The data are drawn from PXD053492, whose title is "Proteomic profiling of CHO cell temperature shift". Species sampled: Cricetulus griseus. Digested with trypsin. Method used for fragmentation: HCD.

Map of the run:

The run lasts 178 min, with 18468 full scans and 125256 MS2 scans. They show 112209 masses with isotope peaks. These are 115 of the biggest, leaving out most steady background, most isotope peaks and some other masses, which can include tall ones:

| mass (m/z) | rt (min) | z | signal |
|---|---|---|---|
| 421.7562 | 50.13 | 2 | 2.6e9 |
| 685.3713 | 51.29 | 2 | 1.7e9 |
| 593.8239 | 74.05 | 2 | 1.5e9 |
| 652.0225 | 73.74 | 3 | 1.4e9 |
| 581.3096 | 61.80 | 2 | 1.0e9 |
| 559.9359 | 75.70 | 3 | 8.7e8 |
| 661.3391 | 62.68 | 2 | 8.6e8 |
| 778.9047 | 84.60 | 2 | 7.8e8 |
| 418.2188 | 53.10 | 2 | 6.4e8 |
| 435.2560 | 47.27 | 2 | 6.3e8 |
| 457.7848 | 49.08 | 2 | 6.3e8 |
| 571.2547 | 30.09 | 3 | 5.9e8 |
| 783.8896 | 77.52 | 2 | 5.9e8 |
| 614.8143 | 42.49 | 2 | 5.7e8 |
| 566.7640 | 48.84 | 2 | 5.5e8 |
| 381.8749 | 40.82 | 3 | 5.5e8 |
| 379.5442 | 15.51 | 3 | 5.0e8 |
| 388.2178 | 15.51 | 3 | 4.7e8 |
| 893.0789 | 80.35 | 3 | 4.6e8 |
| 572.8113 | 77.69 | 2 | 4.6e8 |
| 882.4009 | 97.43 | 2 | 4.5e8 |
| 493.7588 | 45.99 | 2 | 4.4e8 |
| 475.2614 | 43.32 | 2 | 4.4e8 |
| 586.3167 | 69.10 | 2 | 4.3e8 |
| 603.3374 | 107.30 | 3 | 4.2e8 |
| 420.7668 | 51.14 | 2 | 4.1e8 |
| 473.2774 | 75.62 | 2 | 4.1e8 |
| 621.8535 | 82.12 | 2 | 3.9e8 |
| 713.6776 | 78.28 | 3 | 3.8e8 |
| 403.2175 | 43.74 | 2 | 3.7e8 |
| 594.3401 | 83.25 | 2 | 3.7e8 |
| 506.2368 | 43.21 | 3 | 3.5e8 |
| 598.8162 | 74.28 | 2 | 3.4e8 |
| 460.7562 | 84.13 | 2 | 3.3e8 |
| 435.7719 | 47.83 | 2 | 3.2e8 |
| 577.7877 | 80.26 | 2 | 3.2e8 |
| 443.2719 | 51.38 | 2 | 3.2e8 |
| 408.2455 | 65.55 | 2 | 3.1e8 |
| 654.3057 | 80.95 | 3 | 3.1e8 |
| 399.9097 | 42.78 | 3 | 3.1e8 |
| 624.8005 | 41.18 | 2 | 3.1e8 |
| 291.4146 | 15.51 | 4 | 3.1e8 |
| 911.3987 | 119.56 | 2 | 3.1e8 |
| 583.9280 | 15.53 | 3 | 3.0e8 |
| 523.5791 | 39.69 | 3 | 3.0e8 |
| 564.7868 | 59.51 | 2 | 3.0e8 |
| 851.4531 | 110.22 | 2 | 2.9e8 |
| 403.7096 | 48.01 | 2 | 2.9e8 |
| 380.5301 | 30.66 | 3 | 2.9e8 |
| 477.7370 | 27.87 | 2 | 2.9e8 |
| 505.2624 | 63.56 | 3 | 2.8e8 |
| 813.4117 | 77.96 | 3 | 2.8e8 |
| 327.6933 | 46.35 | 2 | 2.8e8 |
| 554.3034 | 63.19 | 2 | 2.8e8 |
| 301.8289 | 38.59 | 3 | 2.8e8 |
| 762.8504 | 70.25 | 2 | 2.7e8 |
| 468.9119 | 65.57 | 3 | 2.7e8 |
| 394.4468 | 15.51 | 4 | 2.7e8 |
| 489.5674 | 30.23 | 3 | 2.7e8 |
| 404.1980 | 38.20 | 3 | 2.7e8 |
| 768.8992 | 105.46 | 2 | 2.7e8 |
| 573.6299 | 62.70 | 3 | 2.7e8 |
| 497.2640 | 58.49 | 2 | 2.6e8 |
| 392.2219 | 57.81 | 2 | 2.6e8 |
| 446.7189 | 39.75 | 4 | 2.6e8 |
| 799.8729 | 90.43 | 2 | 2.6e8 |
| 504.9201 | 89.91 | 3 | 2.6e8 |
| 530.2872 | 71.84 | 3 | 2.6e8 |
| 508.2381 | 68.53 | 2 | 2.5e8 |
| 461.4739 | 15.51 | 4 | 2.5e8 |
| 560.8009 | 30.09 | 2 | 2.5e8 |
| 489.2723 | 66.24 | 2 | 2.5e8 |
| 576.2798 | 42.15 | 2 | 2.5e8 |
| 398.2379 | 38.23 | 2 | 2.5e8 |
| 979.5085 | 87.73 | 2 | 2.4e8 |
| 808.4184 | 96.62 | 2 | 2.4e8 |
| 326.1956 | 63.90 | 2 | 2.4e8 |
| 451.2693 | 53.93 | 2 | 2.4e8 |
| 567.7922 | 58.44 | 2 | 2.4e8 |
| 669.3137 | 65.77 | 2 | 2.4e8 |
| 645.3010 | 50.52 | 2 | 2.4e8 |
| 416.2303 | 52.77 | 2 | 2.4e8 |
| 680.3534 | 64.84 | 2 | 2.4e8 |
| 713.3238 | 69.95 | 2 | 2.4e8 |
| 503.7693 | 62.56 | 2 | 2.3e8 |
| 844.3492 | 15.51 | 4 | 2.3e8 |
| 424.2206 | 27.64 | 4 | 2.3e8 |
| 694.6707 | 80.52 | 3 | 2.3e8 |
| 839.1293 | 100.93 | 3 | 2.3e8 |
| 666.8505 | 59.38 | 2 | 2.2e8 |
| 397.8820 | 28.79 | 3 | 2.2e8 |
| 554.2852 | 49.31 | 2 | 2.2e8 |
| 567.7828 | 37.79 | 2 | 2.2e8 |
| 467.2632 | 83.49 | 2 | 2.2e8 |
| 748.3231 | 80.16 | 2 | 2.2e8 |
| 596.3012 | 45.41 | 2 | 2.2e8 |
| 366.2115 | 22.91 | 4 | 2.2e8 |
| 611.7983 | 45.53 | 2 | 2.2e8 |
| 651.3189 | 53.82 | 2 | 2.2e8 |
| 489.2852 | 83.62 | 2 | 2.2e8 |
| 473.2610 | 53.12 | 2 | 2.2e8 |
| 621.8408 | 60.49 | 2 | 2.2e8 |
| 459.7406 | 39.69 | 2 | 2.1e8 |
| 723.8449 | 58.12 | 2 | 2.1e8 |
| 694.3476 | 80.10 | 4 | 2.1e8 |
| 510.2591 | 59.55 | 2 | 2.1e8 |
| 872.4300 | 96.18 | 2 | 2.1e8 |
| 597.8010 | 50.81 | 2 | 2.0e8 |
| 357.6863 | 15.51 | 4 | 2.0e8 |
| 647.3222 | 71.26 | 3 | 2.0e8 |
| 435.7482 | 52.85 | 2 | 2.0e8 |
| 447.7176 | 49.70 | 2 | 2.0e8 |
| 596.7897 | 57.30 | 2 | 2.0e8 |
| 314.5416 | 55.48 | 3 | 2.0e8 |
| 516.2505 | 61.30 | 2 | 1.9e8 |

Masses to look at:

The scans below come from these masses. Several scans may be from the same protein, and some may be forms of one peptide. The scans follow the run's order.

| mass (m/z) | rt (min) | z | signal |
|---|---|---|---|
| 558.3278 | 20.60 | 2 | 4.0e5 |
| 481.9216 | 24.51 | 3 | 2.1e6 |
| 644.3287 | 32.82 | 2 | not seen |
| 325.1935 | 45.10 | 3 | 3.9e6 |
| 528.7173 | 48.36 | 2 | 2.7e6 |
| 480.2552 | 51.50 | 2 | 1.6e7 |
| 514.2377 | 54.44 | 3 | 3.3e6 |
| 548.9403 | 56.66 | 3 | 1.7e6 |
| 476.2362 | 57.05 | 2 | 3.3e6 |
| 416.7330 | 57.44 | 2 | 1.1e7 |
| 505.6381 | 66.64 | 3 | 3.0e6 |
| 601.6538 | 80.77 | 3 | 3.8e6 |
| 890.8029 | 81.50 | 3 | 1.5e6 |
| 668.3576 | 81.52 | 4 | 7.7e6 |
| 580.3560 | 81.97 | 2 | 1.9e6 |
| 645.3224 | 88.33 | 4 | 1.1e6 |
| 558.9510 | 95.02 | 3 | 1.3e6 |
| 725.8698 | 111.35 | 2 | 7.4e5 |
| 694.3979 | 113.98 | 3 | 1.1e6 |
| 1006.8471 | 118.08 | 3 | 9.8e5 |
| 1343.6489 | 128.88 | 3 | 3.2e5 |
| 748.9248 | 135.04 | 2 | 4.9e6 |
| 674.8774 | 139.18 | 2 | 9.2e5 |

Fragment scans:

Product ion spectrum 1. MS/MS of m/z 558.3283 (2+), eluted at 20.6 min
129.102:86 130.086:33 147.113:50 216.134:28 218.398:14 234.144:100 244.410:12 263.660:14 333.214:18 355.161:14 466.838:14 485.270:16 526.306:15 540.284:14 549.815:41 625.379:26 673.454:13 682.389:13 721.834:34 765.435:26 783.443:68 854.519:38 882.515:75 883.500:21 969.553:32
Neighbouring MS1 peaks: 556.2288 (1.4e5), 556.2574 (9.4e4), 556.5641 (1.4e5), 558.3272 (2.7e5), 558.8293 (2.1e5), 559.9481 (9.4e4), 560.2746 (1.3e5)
Ions assigned: y1 +K (147.11) | y2 +S (234.14) | y3 +V (333.21) | b4 (526.31) | b5 +V (625.38) | b6 +G (682.39) | b7 +T (783.44) | b8 +V (882.52) | b9 +S (969.55) | b9(2+) (485.27) | y1-H2O (129.10) | y1-NH3 (130.09) | y2-H2O (216.13) | b7-H2O (765.44) | a8 (854.52) | p-NH3(2+) (549.82)
Proposed sequence: RLQQVGTVSK
ID confidence: very high

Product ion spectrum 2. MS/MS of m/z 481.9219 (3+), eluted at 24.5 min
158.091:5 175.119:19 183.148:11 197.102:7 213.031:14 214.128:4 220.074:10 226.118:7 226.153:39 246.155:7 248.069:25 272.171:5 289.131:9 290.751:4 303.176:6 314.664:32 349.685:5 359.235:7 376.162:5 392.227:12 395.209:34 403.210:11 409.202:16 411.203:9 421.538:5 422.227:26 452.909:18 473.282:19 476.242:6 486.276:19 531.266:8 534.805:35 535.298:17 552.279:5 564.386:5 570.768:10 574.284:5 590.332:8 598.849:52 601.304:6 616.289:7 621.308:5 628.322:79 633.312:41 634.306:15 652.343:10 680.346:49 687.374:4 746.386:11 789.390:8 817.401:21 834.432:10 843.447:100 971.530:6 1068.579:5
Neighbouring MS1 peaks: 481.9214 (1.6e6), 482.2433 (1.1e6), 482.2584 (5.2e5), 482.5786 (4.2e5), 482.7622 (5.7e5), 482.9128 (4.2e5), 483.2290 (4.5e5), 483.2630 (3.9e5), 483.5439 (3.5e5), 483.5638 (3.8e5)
Ions assigned: y1 +R (175.12) | y2 +A (246.16) | y3 +L (359.24) | y4 +N (473.28) | y5 +C[Carbamidomethyl] (633.31) | y6 +I (746.39) | y7 +P (843.45) | y7(2+) (422.23) | y8 +K (971.53) | y8(2+) (486.28) | y9 +P (1068.58) | y9(2+) (534.81) | y10(2+) +K (598.85) | y11(3+) +C[Carbamidomethyl] (452.91) | b2 +SC[Carbamidomethyl] (248.07) | b3 +K (376.16) | b5 +PK (601.30) | b6(2+) +P (349.69) | y1-NH3 (158.09) | y5-NH3 (616.29) | y10-NH3(2+) (590.33) | b6-H2O (680.35) | a2 (220.07) | p-NH3(3+) (476.24) | internal-KP (226.15) | internal-C[Carbamidomethyl]K (289.13)
Proposed sequence: SC[Carbamidomethyl]KPKPIC[Carbamidomethyl]NLAR
ID confidence: very high
Apparently also in the isolation window: GRPGPSAGHPQMPR (3+, m/z 482.24): b2 (214.13) | y2 (272.17) | y3 (403.21) | y4 (531.27) | y5 (628.32) | b9 (817.40)

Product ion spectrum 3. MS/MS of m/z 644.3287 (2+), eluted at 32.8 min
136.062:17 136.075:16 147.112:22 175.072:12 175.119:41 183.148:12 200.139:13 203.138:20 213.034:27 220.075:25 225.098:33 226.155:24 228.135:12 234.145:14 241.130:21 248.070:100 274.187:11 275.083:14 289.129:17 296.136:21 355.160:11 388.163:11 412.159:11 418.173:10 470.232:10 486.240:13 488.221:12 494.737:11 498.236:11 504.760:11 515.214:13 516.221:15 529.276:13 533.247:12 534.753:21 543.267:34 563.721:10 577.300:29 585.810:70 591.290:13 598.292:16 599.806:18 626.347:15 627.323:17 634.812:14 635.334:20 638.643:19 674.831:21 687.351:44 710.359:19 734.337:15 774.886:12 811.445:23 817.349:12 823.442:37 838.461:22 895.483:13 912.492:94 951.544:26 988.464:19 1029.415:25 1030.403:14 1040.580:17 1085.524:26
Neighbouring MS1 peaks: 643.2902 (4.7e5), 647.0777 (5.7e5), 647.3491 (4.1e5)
Compared with scan 2, this peptide measures about 156.10 Da lighter. The peaks in common include scan 2's b2. Moved by the same mass: that scan's y3 to 203.14 (y2 here), y7 to 687.35 (y6 here), y9 to 912.49 (y8 here).
Ions assigned: y2 +LA (203.14) | y6 (687.35) | y8 +PK (912.49) | y9 +K (1040.58) | b2 +SC[Carbamidomethyl] (248.07) | b7 (811.45) | b8(2+) +C[Carbamidomethyl] (486.24) | b9 +N (1085.52) | b9(2+) (543.27) | b10(2+) +L (599.81) | y8-NH3 (895.48) | b9-NH3(2+) (534.75) | b10-NH3(2+) (591.29) | a2 (220.08) | p-H2O(2+) (635.33) | internal-IC[Carbamidomethyl]N (388.16) | internal-PKPIC[Carbamidomethyl]N (710.36)
Proposed sequence: SC[Carbamidomethyl]KPKPIC[Carbamidomethyl]NLA
ID confidence: very high

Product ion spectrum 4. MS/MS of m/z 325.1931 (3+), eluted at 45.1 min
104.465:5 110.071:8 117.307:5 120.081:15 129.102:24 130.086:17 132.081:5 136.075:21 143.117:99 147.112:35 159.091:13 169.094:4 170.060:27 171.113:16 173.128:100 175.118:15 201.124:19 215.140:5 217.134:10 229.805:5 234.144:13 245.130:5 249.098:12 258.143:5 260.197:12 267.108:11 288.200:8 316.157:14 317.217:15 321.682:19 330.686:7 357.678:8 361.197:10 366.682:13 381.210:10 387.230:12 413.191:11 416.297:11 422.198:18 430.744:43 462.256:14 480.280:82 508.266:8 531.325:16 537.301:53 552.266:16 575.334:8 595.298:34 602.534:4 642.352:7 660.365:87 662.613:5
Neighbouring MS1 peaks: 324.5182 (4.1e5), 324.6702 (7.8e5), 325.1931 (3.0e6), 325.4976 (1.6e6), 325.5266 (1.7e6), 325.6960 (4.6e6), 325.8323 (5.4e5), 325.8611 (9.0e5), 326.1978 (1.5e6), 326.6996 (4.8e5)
Ions assigned: y1 +R (175.12) | y2 +I (288.20) | y3 +K (416.30) | y4 +D (531.33) | y5 +E (660.37) | y5(2+) (330.69) | y6(2+) +I (387.23) | y7(2+) +S (430.74) | b2 +LS (201.12) | y5-H2O (642.35) | y5-H2O(2+) (321.68) | a2 (173.13)
Proposed sequence: LSIEDKIR
ID confidence: very high

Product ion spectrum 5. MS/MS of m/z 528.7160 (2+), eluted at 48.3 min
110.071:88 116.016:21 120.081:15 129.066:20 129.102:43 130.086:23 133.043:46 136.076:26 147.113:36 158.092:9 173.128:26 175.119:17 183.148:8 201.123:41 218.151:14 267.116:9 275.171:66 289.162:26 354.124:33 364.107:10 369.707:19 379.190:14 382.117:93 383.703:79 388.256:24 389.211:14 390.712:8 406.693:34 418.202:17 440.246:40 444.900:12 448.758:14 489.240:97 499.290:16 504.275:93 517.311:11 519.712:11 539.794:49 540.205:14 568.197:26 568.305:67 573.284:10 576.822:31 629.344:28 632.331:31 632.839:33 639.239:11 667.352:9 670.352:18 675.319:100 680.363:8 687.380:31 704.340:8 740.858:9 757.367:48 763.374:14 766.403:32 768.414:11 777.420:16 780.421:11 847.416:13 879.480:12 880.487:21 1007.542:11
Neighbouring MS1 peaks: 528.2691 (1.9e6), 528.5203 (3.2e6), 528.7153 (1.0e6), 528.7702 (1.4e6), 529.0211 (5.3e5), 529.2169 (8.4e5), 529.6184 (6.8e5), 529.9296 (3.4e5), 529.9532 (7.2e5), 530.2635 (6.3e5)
Ions assigned: y1 +R (175.12) | y3 +GG (289.16) | y4 +E (418.20) | y5 +A (489.24) | y6 +W (675.32) | y7(2+) +H (406.69) | b3 +C[Pyro-carbamidomethyl]TH (382.12) | b4 +W (568.20) | b5 +A (639.24) | y1-NH3 (158.09) | b3-H2O (364.11) | a1 (116.02) | a3 (354.12) | a4 (540.21) | p-H2O(2+) (519.71) | H immonium (110.07)
Proposed sequence: C[Pyro-carbamidomethyl]THWAEGGR
ID confidence: moderate

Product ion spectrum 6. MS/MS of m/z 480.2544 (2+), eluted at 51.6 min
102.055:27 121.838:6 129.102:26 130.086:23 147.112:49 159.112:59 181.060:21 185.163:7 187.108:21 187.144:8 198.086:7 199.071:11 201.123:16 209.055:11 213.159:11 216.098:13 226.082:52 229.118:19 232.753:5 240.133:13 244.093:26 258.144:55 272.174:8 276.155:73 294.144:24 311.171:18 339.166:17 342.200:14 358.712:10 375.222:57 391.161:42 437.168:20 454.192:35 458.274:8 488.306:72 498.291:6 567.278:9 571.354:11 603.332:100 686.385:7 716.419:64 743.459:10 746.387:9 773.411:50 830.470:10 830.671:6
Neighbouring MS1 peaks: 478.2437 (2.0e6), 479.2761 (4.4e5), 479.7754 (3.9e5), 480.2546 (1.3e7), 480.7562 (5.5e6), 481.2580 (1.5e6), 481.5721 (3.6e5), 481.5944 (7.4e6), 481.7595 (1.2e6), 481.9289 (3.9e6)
Ions assigned: y1 +K (147.11) | y2 +E (276.16) | y3 +V (375.22) | y4 +L (488.31) | y5 +D (603.33) | y6 +L (716.42) | y6(2+) (358.71) | b2 +EN (244.09) | y1-H2O (129.10) | y1-NH3 (130.09) | y2-H2O (258.14) | b2-H2O (226.08) | b3-H2O (339.17) | b4-H2O (454.19) | b5-H2O (567.28) | a1 (102.06) | a2 (216.10) | internal-LV-CO (185.16) | internal-LD-CO (201.12) | internal-LV (213.16) | internal-LD (229.12) | internal-LDL (342.20)
Proposed sequence: ENLDLVEK
ID confidence: very high

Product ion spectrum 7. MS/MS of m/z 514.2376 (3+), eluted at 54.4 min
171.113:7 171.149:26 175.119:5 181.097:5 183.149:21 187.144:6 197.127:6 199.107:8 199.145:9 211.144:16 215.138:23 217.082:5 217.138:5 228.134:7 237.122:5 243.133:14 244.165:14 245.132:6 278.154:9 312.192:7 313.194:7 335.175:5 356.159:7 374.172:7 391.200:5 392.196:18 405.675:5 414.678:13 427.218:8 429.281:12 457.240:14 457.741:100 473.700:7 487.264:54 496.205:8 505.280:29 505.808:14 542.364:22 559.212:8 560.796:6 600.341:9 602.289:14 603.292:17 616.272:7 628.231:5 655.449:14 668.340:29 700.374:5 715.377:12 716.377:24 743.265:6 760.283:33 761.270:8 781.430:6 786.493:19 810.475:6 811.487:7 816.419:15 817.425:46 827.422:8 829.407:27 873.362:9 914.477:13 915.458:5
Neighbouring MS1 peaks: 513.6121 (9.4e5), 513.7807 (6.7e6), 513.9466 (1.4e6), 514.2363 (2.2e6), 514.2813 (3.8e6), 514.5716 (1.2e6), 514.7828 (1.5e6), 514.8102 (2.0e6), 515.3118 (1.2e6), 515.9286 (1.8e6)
Ions assigned: y2 +MK (278.15) | y3 +N (392.20) | y4 +I (505.28) | y5 +Y (668.34) | y6 +L (781.43) | b5 (559.21) | b7 +SN (760.28) | b8 +L (873.36) | b6-H2O (628.23) | b7-NH3 (743.27)
Proposed sequence: GDRDDSNLYINMK
ID confidence: very high

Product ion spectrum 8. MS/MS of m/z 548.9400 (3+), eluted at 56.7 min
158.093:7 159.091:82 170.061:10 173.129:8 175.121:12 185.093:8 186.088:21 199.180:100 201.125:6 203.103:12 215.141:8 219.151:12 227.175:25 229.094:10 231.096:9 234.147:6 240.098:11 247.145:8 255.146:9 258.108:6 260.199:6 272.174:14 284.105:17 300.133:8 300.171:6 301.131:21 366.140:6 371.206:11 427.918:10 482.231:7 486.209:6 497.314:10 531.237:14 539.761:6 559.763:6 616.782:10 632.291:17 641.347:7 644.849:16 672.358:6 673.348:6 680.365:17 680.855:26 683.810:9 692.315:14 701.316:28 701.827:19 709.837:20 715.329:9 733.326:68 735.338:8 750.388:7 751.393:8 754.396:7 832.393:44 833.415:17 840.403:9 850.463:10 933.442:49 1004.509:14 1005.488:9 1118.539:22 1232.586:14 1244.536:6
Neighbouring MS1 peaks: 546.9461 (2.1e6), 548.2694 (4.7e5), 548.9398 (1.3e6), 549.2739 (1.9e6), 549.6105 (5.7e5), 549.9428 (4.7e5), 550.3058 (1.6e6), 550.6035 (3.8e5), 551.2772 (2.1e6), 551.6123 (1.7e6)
Ions assigned: y2 +SK (234.15) | y3 +H (371.21) | y4 +C[Carbamidomethyl] (531.24) | y5 +T (632.29) | y6 +T (733.33) | y7 +V (832.39) | y8 +T (933.44) | y9 +A (1004.51) | y10 +N (1118.54) | y10(2+) (559.76) | y11 +N (1232.59) | y11(2+) (616.78) | y12(2+) +W (709.84) | b2 +LL (227.18) | b5 +WNN (641.35) | y6-H2O (715.33) | y12-NH3(2+) (701.32) | a2 (199.18) | internal-NA-CO (158.09) | internal-TV-CO (173.13) | internal-TT-H2O (185.09) | internal-NA (186.09) | internal-TV (201.13) | internal-TT (203.10) | internal-NN (229.09) | internal-NNA (300.13) | internal-LW (300.17) | internal-WN (301.13) | W immonium (159.09)
Proposed sequence: LLWNNATVTTC[Carbamidomethyl]HSK
ID confidence: very high

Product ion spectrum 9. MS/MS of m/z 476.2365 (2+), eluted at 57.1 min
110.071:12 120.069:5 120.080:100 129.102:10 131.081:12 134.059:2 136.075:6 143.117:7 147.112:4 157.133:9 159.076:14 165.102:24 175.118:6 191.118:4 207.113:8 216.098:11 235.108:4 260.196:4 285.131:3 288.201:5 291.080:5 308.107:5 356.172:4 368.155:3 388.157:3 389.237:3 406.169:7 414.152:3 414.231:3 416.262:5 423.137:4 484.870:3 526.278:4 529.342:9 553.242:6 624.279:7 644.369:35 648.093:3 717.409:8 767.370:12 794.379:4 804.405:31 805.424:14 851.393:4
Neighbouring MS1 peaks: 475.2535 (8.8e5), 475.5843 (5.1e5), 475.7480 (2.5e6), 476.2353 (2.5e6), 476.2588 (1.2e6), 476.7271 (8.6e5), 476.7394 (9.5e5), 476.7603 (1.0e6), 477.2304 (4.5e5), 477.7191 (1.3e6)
Ions assigned: y1 +R (175.12) | y2 +I (288.20) | y3 +Q (416.26) | y4 +I (529.34) | y5 +D (644.37) | y6 +C[Carbamidomethyl] (804.41) | b2 +FC[Carbamidomethyl] (308.11) | b3 +D (423.14) | F immonium (120.08)
Proposed sequence: FC[Carbamidomethyl]DIQIR
ID confidence: very high

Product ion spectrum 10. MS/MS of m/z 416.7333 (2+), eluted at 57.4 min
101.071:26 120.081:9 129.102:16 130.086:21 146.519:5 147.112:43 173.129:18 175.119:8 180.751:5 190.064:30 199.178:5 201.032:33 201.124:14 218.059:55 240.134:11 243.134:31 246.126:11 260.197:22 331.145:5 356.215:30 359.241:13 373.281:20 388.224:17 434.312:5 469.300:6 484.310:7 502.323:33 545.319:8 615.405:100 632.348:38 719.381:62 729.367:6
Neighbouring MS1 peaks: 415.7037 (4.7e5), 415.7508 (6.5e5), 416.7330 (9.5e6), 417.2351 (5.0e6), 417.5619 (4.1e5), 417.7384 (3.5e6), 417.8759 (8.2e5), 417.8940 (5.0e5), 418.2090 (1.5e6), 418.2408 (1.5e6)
Ions assigned: y1 +K (147.11) | y2 +I (260.20) | y3 +L (373.28) | y4 +E (502.32) | y5 +L (615.41) | y6(2+) +C[Carbamidomethyl] (388.22) | b2 +GC[Carbamidomethyl] (218.06) | b3 +L (331.15) | y1-H2O (129.10) | y1-NH3 (130.09) | y4-H2O (484.31) | a2 (190.06) | internal-LE (243.13) | internal-LEL (356.22) | internal-LELI (469.30)
Proposed sequence: GC[Carbamidomethyl]LELIK
ID confidence: very high

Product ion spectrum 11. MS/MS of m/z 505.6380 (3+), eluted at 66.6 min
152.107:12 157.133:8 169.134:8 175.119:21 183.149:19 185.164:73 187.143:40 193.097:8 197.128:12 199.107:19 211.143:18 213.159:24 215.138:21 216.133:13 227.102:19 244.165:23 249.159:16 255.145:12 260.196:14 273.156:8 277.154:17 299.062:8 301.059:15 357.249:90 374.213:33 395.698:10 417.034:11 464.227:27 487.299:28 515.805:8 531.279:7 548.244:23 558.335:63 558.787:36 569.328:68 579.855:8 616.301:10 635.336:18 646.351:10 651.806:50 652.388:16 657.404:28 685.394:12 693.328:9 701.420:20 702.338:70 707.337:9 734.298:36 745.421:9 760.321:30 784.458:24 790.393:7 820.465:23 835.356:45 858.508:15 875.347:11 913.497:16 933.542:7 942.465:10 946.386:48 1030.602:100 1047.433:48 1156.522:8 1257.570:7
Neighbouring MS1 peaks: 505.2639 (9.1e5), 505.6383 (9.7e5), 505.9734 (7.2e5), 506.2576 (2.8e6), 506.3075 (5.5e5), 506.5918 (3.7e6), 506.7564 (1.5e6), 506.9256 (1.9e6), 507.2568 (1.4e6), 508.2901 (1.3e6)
Ions assigned: y1 +R (175.12) | y3 +AQ (374.21) | y4 +L (487.30) | y5 +A (558.34) | y6 +V (657.40) | y7 +Y (820.47) | y8 +L (933.54) | y9 +P (1030.60) | y9(2+) (515.81) | y10(2+) +K (579.86) | y13(2+) +VGS (701.42) | b2 +IV (213.16) | b8 (858.51) | a2 (185.16) | internal-GSK-H2O (255.15) | internal-GSK (273.16)
Proposed sequence: IVGSKPLYVALAQR
ID confidence: very high

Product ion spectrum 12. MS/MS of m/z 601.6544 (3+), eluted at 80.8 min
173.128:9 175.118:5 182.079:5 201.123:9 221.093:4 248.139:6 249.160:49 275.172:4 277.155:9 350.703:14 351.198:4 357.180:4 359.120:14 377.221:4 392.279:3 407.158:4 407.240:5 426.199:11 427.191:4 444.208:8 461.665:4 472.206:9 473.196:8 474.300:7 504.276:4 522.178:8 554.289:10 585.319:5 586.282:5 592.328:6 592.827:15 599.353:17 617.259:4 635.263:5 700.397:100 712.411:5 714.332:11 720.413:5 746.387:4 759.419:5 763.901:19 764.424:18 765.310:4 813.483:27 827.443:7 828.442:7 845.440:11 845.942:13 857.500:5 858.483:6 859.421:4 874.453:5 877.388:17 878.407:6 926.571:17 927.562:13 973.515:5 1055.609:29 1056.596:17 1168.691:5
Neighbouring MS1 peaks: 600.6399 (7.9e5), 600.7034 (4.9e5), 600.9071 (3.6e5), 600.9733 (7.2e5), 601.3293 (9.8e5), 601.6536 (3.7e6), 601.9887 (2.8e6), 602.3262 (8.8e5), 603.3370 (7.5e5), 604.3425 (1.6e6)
Ions assigned: y4 (474.30) | y6 +PE (700.40) | y6(2+) (350.70) | y7 +L (813.48) | y7(2+) (407.24) | y8 +L (926.57) | y9 +E (1055.61) | y10 +I (1168.69) | y14(2+) (763.90) | y15(2+) +Y (845.44) | b2 +IY (277.16) | b6 (635.26) | b8 +IE (877.39) | b6-H2O (617.26) | a2 (249.16) | internal-YG (221.09) | internal-GADD (359.12) | internal-YGAD (407.16) | internal-PEAQ (426.20) | internal-PEAQK (554.29) | y15(2+) isotope (845.94)
Proposed sequence: IYGADDIELLPEAQKK
ID confidence: very high

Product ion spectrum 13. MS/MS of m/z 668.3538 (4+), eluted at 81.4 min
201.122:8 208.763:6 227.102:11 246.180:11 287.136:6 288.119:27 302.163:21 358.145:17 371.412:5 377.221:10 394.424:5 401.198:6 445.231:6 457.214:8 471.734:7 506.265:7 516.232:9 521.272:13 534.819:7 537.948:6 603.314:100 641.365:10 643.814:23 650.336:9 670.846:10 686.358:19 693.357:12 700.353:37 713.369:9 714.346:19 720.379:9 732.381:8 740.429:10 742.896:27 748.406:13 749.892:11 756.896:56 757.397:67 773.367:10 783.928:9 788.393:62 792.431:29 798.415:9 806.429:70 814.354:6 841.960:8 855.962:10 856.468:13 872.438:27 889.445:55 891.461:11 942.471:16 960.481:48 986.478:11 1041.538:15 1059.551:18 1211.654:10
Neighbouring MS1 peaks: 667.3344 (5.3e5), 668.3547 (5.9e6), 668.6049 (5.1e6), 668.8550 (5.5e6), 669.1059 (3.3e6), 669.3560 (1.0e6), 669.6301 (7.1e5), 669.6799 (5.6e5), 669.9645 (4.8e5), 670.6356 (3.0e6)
Ions assigned: y2 +VK (246.18) | y3 +M (377.22) | y4 +E (506.27) | y5 +P (603.31) | y5(2+) (302.16) | y7 +GQ (788.39) | y8 +T (889.45) | y8(2+) (445.23) | y9 +A (960.48) | y10 +V (1059.55) | y21(3+) (757.40) | b3 +TAD (288.12) | b4 +L (401.20) | b5 +D (516.23) | b7 +KE (773.37) | b8 +V (872.44) | b9 +N (986.48) | b12(2+) +KGD (643.81) | b13(2+) +I (700.35) | b14(2+) +L (756.90) | b15(2+) +V (806.43) | b15(3+) (537.95) | b16(2+) +V (855.96) | y6-H2O (713.37) | y6-NH3 (714.35) | y9-H2O (942.47) | y9-H2O(2+) (471.73) | y10-H2O (1041.54) | y10-H2O(2+) (521.27) | y17-NH3(2+) (891.46) | internal-PE (227.10) | internal-TGQ (287.14) | internal-PEM (358.15) | internal-PEMV (457.21) | b16(2+) isotope (856.47)
Proposed sequence: TADLDKEVNKGDILVVATGQPEMVK
ID confidence: very high

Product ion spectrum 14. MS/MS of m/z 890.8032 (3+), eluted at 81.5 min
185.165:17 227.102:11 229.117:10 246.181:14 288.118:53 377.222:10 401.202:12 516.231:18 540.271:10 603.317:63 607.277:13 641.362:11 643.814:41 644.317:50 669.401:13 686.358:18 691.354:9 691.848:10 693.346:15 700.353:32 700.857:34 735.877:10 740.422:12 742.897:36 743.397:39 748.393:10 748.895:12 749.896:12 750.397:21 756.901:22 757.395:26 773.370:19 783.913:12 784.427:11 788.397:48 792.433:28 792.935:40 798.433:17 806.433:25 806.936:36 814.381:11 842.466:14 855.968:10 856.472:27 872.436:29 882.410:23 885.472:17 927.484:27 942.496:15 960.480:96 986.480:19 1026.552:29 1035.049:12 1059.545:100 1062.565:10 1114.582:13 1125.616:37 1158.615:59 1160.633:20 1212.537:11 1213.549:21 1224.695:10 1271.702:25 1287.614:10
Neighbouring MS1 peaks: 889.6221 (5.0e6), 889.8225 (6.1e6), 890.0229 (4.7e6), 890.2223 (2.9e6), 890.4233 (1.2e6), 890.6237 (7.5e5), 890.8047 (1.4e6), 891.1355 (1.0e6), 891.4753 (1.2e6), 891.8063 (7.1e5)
The same neutral mass as scan 13, at another charge and at about the same time. Shared peaks include scan 13's b15(2+), b16(2+), y2, y3, y5, y7, y9 and y10.
Ions assigned: y2 +VK (246.18) | y3 +M (377.22) | y5 +PE (603.32) | y7 +GQ (788.40) | y9 +AT (960.48) | y10 +V (1059.55) | y11 +V (1158.62) | y12 +L (1271.70) | b3 +TAD (288.12) | b4 +L (401.20) | b5 +D (516.23) | b6 +K (644.32) | b7 +E (773.37) | b8 +V (872.44) | b9 +N (986.48) | b10 +K (1114.58) | b12(2+) +GD (643.81) | b13(2+) +I (700.35) | b14(2+) +L (756.90) | b15(2+) +V (806.43) | b16(2+) +V (855.97) | b13-H2O(2+) (691.35) | b13-NH3(2+) (691.85) | b14-NH3(2+) (748.39) | internal-PE (227.10) | internal-DL (229.12) | b13(2+) isotope (700.86) | b14-NH3(2+) isotope (748.90) | b15(2+) isotope (806.94)
Proposed sequence: TADLDKEVNKGDILVVATGQPEMVK
ID confidence: very high

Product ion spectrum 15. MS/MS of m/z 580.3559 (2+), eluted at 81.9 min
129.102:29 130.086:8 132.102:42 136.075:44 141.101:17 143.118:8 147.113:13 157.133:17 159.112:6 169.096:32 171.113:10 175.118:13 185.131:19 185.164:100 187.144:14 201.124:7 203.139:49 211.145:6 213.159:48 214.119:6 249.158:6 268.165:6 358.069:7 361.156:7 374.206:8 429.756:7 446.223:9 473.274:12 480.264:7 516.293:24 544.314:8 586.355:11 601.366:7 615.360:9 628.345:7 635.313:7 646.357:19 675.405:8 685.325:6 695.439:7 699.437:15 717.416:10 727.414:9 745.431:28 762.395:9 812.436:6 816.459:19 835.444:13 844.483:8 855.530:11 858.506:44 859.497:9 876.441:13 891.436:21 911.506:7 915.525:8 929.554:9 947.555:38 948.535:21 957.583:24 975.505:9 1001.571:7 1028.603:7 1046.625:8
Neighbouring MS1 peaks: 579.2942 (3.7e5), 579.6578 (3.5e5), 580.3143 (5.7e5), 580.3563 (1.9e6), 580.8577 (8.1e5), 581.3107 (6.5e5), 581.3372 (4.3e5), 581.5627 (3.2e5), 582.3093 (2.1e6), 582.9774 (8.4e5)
Compared with scan 11, this peptide measures about 355.19 Da lighter. Shared peaks include scan 11's b2 and b8. Moved by the same mass: scan 11's y4 to 132.10 (y1 here), y5 to 203.14 (y2 here), y9 to 675.41 (y6 here).
Ions assigned: y1 +L (132.10) | y2 +A (203.14) | y6 (675.41) | y9 +GSK (947.56) | y10 +V (1046.63) | b2 +IV (213.16) | b7 (695.44) | b8 +Y (858.51) | b8(2+) (429.76) | b9 +V (957.58) | b10 +A (1028.60) | y9-H2O (929.55) | a2 (185.16) | internal-VA-CO (143.12) | internal-VA (171.11) | internal-PL (211.15) | internal-PLY (374.21) | internal-PLYV (473.27) | internal-PLYVA (544.31) | Y immonium (136.08)
Proposed sequence: IVGSKPLYVAL
ID confidence: very high

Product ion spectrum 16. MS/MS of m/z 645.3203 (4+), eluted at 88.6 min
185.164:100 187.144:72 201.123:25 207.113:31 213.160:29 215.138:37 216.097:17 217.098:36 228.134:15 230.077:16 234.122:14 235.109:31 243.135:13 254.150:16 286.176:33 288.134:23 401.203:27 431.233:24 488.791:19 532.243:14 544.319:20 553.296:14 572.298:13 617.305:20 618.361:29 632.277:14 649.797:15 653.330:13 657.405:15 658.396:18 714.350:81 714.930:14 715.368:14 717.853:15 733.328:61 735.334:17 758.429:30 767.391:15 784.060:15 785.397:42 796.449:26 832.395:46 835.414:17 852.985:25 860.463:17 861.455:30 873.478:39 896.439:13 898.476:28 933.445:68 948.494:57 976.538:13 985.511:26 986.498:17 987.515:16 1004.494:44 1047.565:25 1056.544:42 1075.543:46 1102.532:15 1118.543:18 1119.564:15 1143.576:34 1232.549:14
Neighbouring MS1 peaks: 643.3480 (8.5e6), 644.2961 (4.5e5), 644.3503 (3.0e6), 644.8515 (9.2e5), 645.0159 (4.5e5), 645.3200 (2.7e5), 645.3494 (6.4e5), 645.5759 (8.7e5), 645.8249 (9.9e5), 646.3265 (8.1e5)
Compared with scan 8, the neutral mass is about 933.45 Da heavier. Recurring here: that scan's y5, y6, y7, y8, y9 and y10.
Ions assigned: y5 (632.28) | y6 +T (733.33) | y7 +V (832.40) | y8 +T (933.45) | y9 +A (1004.49) | y10 +N (1118.54) | y11 +N (1232.55) | y18(3+) (714.35) | y19(2+) +P (1119.56) | b2 +IV (213.16) | b10 (1047.57) | a2 (185.16) | internal-VGA (228.13)
Proposed sequence: IVGAPMHDLLLWNNATVTTC[Carbamidomethyl]HSK
ID confidence: high

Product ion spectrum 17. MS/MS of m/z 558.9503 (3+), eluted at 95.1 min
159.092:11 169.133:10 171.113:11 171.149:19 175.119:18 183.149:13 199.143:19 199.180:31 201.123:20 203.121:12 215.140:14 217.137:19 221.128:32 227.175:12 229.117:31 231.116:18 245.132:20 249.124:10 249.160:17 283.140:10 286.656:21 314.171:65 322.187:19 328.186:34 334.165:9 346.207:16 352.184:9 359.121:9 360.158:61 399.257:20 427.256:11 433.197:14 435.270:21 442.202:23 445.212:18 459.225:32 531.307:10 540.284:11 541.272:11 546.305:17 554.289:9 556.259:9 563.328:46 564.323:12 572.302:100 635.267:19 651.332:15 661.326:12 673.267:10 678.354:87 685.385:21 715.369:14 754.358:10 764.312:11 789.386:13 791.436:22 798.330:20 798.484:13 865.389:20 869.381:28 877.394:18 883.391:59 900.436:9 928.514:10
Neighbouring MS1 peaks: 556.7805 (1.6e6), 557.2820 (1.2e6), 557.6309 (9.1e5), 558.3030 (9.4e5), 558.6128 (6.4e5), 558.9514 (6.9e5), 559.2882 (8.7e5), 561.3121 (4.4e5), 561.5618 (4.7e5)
Ions assigned: y1 +R (175.12) | y2 +F (322.19) | y3 +L (435.27) | y4 +Q (563.33) | y5 +D (678.35) | y6 +I (791.44) | b6(2+) (334.17) | b7 +S (754.36) | b8 +E (883.39) | b8(2+) (442.20) | b10(2+) +ID (556.26) | y4-NH3 (546.31) | y5-NH3 (661.33) | b8-H2O (865.39) | b8-H2O(2+) (433.20) | a2 (183.15)
Proposed sequence: PLFHGDSEIDQLFR as its M+1 isotope
ID confidence: high

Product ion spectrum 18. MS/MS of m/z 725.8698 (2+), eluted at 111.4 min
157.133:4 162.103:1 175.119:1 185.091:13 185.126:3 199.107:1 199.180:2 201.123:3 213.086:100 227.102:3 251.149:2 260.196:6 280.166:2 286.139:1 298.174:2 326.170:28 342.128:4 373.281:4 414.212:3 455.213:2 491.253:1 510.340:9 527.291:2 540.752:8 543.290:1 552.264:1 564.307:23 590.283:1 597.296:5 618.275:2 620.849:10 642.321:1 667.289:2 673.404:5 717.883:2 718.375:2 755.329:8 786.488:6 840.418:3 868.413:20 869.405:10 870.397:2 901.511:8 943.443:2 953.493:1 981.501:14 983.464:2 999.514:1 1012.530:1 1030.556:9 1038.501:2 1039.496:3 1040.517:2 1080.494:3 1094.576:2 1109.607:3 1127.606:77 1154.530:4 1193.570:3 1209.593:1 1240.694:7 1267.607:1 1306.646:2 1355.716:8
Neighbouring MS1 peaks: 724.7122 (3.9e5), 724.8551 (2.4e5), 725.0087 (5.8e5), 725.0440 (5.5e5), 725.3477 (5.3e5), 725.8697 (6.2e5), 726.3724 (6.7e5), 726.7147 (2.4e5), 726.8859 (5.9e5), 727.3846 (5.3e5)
Ions assigned: y1 +R (175.12) | y4 +LFE (564.31) | y7 +GSC[Carbamidomethyl] (868.41) | y8 +I (981.50) | y8(2+) (491.25) | y9 +G (1038.50) | b2 +AL (185.13) | b9-H2O (869.41) | a2 (157.13)
Proposed sequence: ALLDGIGSC[Carbamidomethyl]LFER
ID confidence: very high

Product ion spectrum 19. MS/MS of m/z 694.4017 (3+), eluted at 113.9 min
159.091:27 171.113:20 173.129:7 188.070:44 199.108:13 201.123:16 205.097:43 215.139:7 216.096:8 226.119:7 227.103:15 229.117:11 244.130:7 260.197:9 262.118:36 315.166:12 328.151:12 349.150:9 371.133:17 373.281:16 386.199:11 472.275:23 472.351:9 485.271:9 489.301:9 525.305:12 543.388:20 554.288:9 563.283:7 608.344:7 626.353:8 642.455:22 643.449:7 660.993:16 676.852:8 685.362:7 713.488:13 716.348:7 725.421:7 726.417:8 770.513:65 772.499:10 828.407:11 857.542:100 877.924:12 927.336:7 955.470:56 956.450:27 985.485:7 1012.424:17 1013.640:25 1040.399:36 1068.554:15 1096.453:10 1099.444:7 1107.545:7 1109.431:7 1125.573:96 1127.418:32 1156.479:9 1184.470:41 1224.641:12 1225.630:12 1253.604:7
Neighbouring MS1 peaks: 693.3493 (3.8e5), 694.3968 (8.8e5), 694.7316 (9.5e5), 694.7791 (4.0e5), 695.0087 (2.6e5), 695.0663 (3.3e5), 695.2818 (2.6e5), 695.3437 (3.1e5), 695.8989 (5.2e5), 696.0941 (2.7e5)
Ions assigned: y2 +LK (260.20) | y3 +L (373.28) | y4 +V (472.35) | y5 +A (543.39) | y6 +V (642.46) | y7 +A (713.49) | y8 +G (770.51) | y9 +S (857.54) | y11 +GV (1013.64) | b3 +KGE (315.17) | b5 +PI (525.31) | b6 +T (626.35) | b7 +V (725.42) | b9 +DD (955.47) | b10 +L (1068.55) | b11 +G (1125.57) | b11(2+) (563.28) | b12 +V (1224.64) | b6-H2O (608.34) | b11-H2O(2+) (554.29) | internal-LG (171.11) | internal-TV-CO (173.13) | internal-EP-CO (199.11) | internal-TV (201.12) | internal-IT (215.14) | internal-SGA (216.10) | internal-GVS-H2O (226.12) | internal-EP (227.10) | internal-DL (229.12) | internal-GVS (244.13)
Proposed sequence: KGEPITVDDLGVSGAVAVLLK
ID confidence: high

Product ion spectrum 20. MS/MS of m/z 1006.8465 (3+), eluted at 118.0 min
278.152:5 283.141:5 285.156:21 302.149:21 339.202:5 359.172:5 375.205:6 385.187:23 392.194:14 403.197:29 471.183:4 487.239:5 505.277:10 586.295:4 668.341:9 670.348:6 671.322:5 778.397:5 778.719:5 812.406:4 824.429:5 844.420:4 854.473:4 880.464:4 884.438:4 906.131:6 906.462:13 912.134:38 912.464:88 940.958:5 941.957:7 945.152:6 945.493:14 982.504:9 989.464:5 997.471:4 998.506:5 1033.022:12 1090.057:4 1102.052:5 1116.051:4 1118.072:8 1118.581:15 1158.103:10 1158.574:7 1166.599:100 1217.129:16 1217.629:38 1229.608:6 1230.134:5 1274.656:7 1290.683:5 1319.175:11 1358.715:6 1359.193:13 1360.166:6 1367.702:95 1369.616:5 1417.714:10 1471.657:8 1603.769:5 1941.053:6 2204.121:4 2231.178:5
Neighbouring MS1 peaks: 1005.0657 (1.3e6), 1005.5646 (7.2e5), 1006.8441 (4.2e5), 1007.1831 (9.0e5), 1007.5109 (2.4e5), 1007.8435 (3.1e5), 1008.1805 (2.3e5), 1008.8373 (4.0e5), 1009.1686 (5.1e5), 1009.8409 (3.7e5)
Relative to scan 7, the neutral mass is about 1477.83 Da heavier. Shared peaks include scan 7's y2, y3, y4 and y5.
Ions assigned: y2 +MK (278.15) | y3 +N (392.19) | y4 +I (505.28) | y5 +Y (668.34) | y8 +SNL (982.50) | y15(2+) (884.44) | y16(2+) +L (940.96) | y18(2+) +AI (1033.02) | y20(2+) +GL (1118.07) | y21(2+) +P (1166.60) | y22(2+) +T (1217.13) | y23(2+) +F (1290.68) | y24(2+) +G (1319.18) | y25(2+) +P (1367.70) | y25(3+) (912.13) | y26(3+) +V (945.15) | b3 +GQV (285.16) | b6 +PGF (586.30) | y21-NH3(2+) (1158.10) | y25-H2O(2+) (1358.72) | y25-NH3(2+) (1359.19) | internal-PGF (302.15) | internal-PGLA (339.20) | internal-INM (359.17) | internal-PGFT (403.20) | y25(3+) isotope (912.46) | y26(3+) isotope (945.49) | y20(2+) isotope (1118.58) | y22(2+) isotope (1217.63)
Proposed sequence: GQVPGFTPGLAILQVGDRDDSNLYINMK
ID confidence: very high

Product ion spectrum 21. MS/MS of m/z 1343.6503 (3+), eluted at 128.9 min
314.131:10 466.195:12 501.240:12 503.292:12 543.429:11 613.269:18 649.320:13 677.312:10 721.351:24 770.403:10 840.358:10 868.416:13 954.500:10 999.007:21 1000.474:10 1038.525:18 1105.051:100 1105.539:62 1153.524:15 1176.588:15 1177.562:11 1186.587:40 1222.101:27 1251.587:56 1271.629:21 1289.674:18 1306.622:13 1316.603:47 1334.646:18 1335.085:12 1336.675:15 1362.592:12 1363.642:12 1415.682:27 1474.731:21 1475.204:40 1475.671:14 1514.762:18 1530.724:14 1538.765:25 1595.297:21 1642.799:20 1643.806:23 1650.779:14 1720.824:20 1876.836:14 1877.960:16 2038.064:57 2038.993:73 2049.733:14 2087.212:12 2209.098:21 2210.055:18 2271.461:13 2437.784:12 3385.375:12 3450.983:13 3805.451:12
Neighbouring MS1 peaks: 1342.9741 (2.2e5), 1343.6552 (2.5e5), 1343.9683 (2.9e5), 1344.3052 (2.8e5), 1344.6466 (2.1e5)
Ions assigned: y4 (503.29) | y11 (1176.59) | y12 +I (1289.67) | y14(2+) +HL (770.40) | y18(2+) (999.01) | y20 +PD (2209.10) | y20(2+) (1105.05) | y21(2+) +Y (1186.59) | y22(2+) +A (1222.10) | y23(2+) +V (1271.63) | y26(2+) +NYE (1474.73) | y27(2+) +Q (1538.77) | y28(2+) +L (1595.30) | b6 (677.31) | b10-H2O (1177.56) | a6 (649.32)
Proposed sequence: LYPSESYLQNYEVAYPDC[Carbamidomethyl]SPIHLISEASLADLNTR
ID confidence: high

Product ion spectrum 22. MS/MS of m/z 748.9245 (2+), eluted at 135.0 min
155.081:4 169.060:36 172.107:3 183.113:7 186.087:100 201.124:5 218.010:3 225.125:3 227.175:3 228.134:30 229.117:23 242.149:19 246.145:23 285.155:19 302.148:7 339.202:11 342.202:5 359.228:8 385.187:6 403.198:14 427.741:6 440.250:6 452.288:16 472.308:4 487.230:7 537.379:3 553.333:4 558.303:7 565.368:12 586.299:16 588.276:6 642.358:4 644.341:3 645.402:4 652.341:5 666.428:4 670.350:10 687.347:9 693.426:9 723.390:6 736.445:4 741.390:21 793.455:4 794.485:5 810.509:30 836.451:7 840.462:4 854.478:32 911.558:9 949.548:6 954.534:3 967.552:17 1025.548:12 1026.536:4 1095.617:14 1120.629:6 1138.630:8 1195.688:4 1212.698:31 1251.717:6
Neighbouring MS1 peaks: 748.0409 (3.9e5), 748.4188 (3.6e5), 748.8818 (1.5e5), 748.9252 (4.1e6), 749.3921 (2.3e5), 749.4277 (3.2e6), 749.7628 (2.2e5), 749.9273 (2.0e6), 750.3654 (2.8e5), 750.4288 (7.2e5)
Ions assigned: y2 +QV (246.15) | y3 +L (359.23) | y4 +I (472.31) | y8 (810.51) | y9 +T (911.56) | y12 +PGF (1212.70) | b2 +GQ (186.09) | b3 +V (285.16) | b6 +PGF (586.30) | b7 +T (687.35) | b11 (1025.55) | b12 +I (1138.63) | b13 +L (1251.72) | y2-H2O (228.13) | y2-NH3 (229.12) | y3-NH3 (342.20) | y12-NH3 (1195.69) | b2-NH3 (169.06) | b12-H2O (1120.63) | a6 (558.30) | internal-PG (155.08) | internal-IL (227.18) | internal-LQ (242.15) | internal-PGF (302.15) | internal-PGLA (339.20) | internal-PGFT (403.20) | internal-PGLAI (452.29) | internal-PGLAIL (565.37)
Proposed sequence: GQVPGFTPGLAILQV
ID confidence: very high

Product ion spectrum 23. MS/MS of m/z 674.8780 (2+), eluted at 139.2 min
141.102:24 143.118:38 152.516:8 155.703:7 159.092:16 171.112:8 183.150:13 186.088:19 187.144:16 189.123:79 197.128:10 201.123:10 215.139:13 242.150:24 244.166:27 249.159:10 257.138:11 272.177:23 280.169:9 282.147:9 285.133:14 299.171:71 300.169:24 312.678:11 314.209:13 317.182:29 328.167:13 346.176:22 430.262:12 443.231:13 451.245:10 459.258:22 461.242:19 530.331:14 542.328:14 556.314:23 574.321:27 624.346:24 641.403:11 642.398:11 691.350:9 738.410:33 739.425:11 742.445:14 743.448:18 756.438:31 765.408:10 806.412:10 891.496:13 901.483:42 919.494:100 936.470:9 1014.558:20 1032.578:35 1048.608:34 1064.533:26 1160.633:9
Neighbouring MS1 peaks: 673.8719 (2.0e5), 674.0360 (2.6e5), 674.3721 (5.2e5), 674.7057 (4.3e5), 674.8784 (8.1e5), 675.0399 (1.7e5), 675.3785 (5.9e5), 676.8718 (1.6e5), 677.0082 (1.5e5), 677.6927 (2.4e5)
Ions assigned: y2 +GL (189.12) | y3 +Q (317.18) | y4 +I (430.26) | b4 (459.26) | b5 +P (556.31) | b7 +LS (756.44) | b8 +Y (919.49) | b9 +I (1032.58) | b10 +Q (1160.63) | y2-H2O (171.11) | y3-H2O (299.17) | b7-H2O (738.41) | b8-H2O (901.48) | b9-H2O (1014.56) | a2 (183.15) | a8 (891.50) | internal-PFT-H2O (328.17) | internal-PFT (346.18) | internal-PFTP (443.23) | internal-PLSY (461.24) | internal-PLSYI (574.32)
Proposed sequence: LPFTPLSYIQGL
ID confidence: very high

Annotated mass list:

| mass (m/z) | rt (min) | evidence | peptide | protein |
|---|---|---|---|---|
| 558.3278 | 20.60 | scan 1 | RLQQVGTVSK | Mtarc2 |
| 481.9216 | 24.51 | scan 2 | SC[Carbamidomethyl]KPKPIC[Carbamidomethyl]NLAR | C-1-tetrahydrofolate synthase, cytoplasmic (A0A061HZ51) |
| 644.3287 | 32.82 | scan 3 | SC[Carbamidomethyl]KPKPIC[Carbamidomethyl]NLA | C-1-tetrahydrofolate synthase, cytoplasmic (A0A061HZ51) |
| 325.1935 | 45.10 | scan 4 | LSIEDKIR | C-1-tetrahydrofolate synthase, cytoplasmic (A0A061HZ51) |
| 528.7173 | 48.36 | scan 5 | C[Pyro-carbamidomethyl]THWAEGGR (uncertain) | C-1-tetrahydrofolate synthase, cytoplasmic (A0A061HZ51), if the peptide is right |
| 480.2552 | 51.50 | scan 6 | ENLDLVEK | C-1-tetrahydrofolate synthase, cytoplasmic (A0A061HZ51) |
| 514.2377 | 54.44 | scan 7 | GDRDDSNLYINMK | C-1-tetrahydrofolate synthase, cytoplasmic (A0A061HZ51) |
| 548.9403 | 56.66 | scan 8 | LLWNNATVTTC[Carbamidomethyl]HSK | C-1-tetrahydrofolate synthase, cytoplasmic (A0A061HZ51) |
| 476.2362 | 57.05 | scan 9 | FC[Carbamidomethyl]DIQIR | C-1-tetrahydrofolate synthase, cytoplasmic (A0A061HZ51) |
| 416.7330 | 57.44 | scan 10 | GC[Carbamidomethyl]LELIK | C-1-tetrahydrofolate synthase, cytoplasmic (A0A061HZ51) |
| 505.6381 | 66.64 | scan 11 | IVGSKPLYVALAQR | Pabpc4 |
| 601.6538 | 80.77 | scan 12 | IYGADDIELLPEAQKK | C-1-tetrahydrofolate synthase, cytoplasmic (A0A061HZ51) |
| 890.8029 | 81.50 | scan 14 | TADLDKEVNKGDILVVATGQPEMVK | C-1-tetrahydrofolate synthase, cytoplasmic (A0A061HZ51) |
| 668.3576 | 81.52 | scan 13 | TADLDKEVNKGDILVVATGQPEMVK | C-1-tetrahydrofolate synthase, cytoplasmic (A0A061HZ51) |
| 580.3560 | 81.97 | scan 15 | IVGSKPLYVAL | Pabpc4 |
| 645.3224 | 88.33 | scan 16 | IVGAPMHDLLLWNNATVTTC[Carbamidomethyl]HSK | C-1-tetrahydrofolate synthase, cytoplasmic (A0A061HZ51) |
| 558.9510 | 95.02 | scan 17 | PLFHGDSEIDQLFR as its M+1 isotope | Cdk1 |
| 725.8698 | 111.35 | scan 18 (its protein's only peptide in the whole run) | ALLDGIGSC[Carbamidomethyl]LFER | Adam15 (rests on one peptide) |
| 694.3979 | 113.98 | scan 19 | KGEPITVDDLGVSGAVAVLLK | C-1-tetrahydrofolate synthase, cytoplasmic (A0A061HZ51) |
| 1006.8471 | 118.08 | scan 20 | GQVPGFTPGLAILQVGDRDDSNLYINMK | C-1-tetrahydrofolate synthase, cytoplasmic (A0A061HZ51) |
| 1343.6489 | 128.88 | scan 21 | LYPSESYLQNYEVAYPDC[Carbamidomethyl]SPIHLISEASLADLNTR | Mtarc2 |
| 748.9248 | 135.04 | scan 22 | GQVPGFTPGLAILQV | C-1-tetrahydrofolate synthase, cytoplasmic (A0A061HZ51) |
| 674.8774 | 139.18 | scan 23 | LPFTPLSYIQGL | Tmco1 |

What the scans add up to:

- Scans 1 and 21: 2 peptides of Mitochondrial amidoxime reducing component 2 (Mtarc2, A0A3L7HI52). These scans cover residues 50-59 and 194-228 of its 338 residues.
- Scans 2, 3, 4, 6, 7, 8, 9, 10, 12, 13, 14, 16, 19, 20 and 22: 14 peptides of C-1-tetrahydrofolate synthase, cytoplasmic (H671_5g14786, A0A061HZ51). These scans cover residues 29-56, 151-157, 176-223, 325-336, 501-507, 608-628, 738-745, 832-839 and 845-860 of its 947 residues. Scan 5 may belong here too.
- Scans 11 and 15: 2 peptides of Polyadenylate-binding protein (Pabpc4, A0A8C2MFB6). These scans cover residues 357-370 of its 663 residues.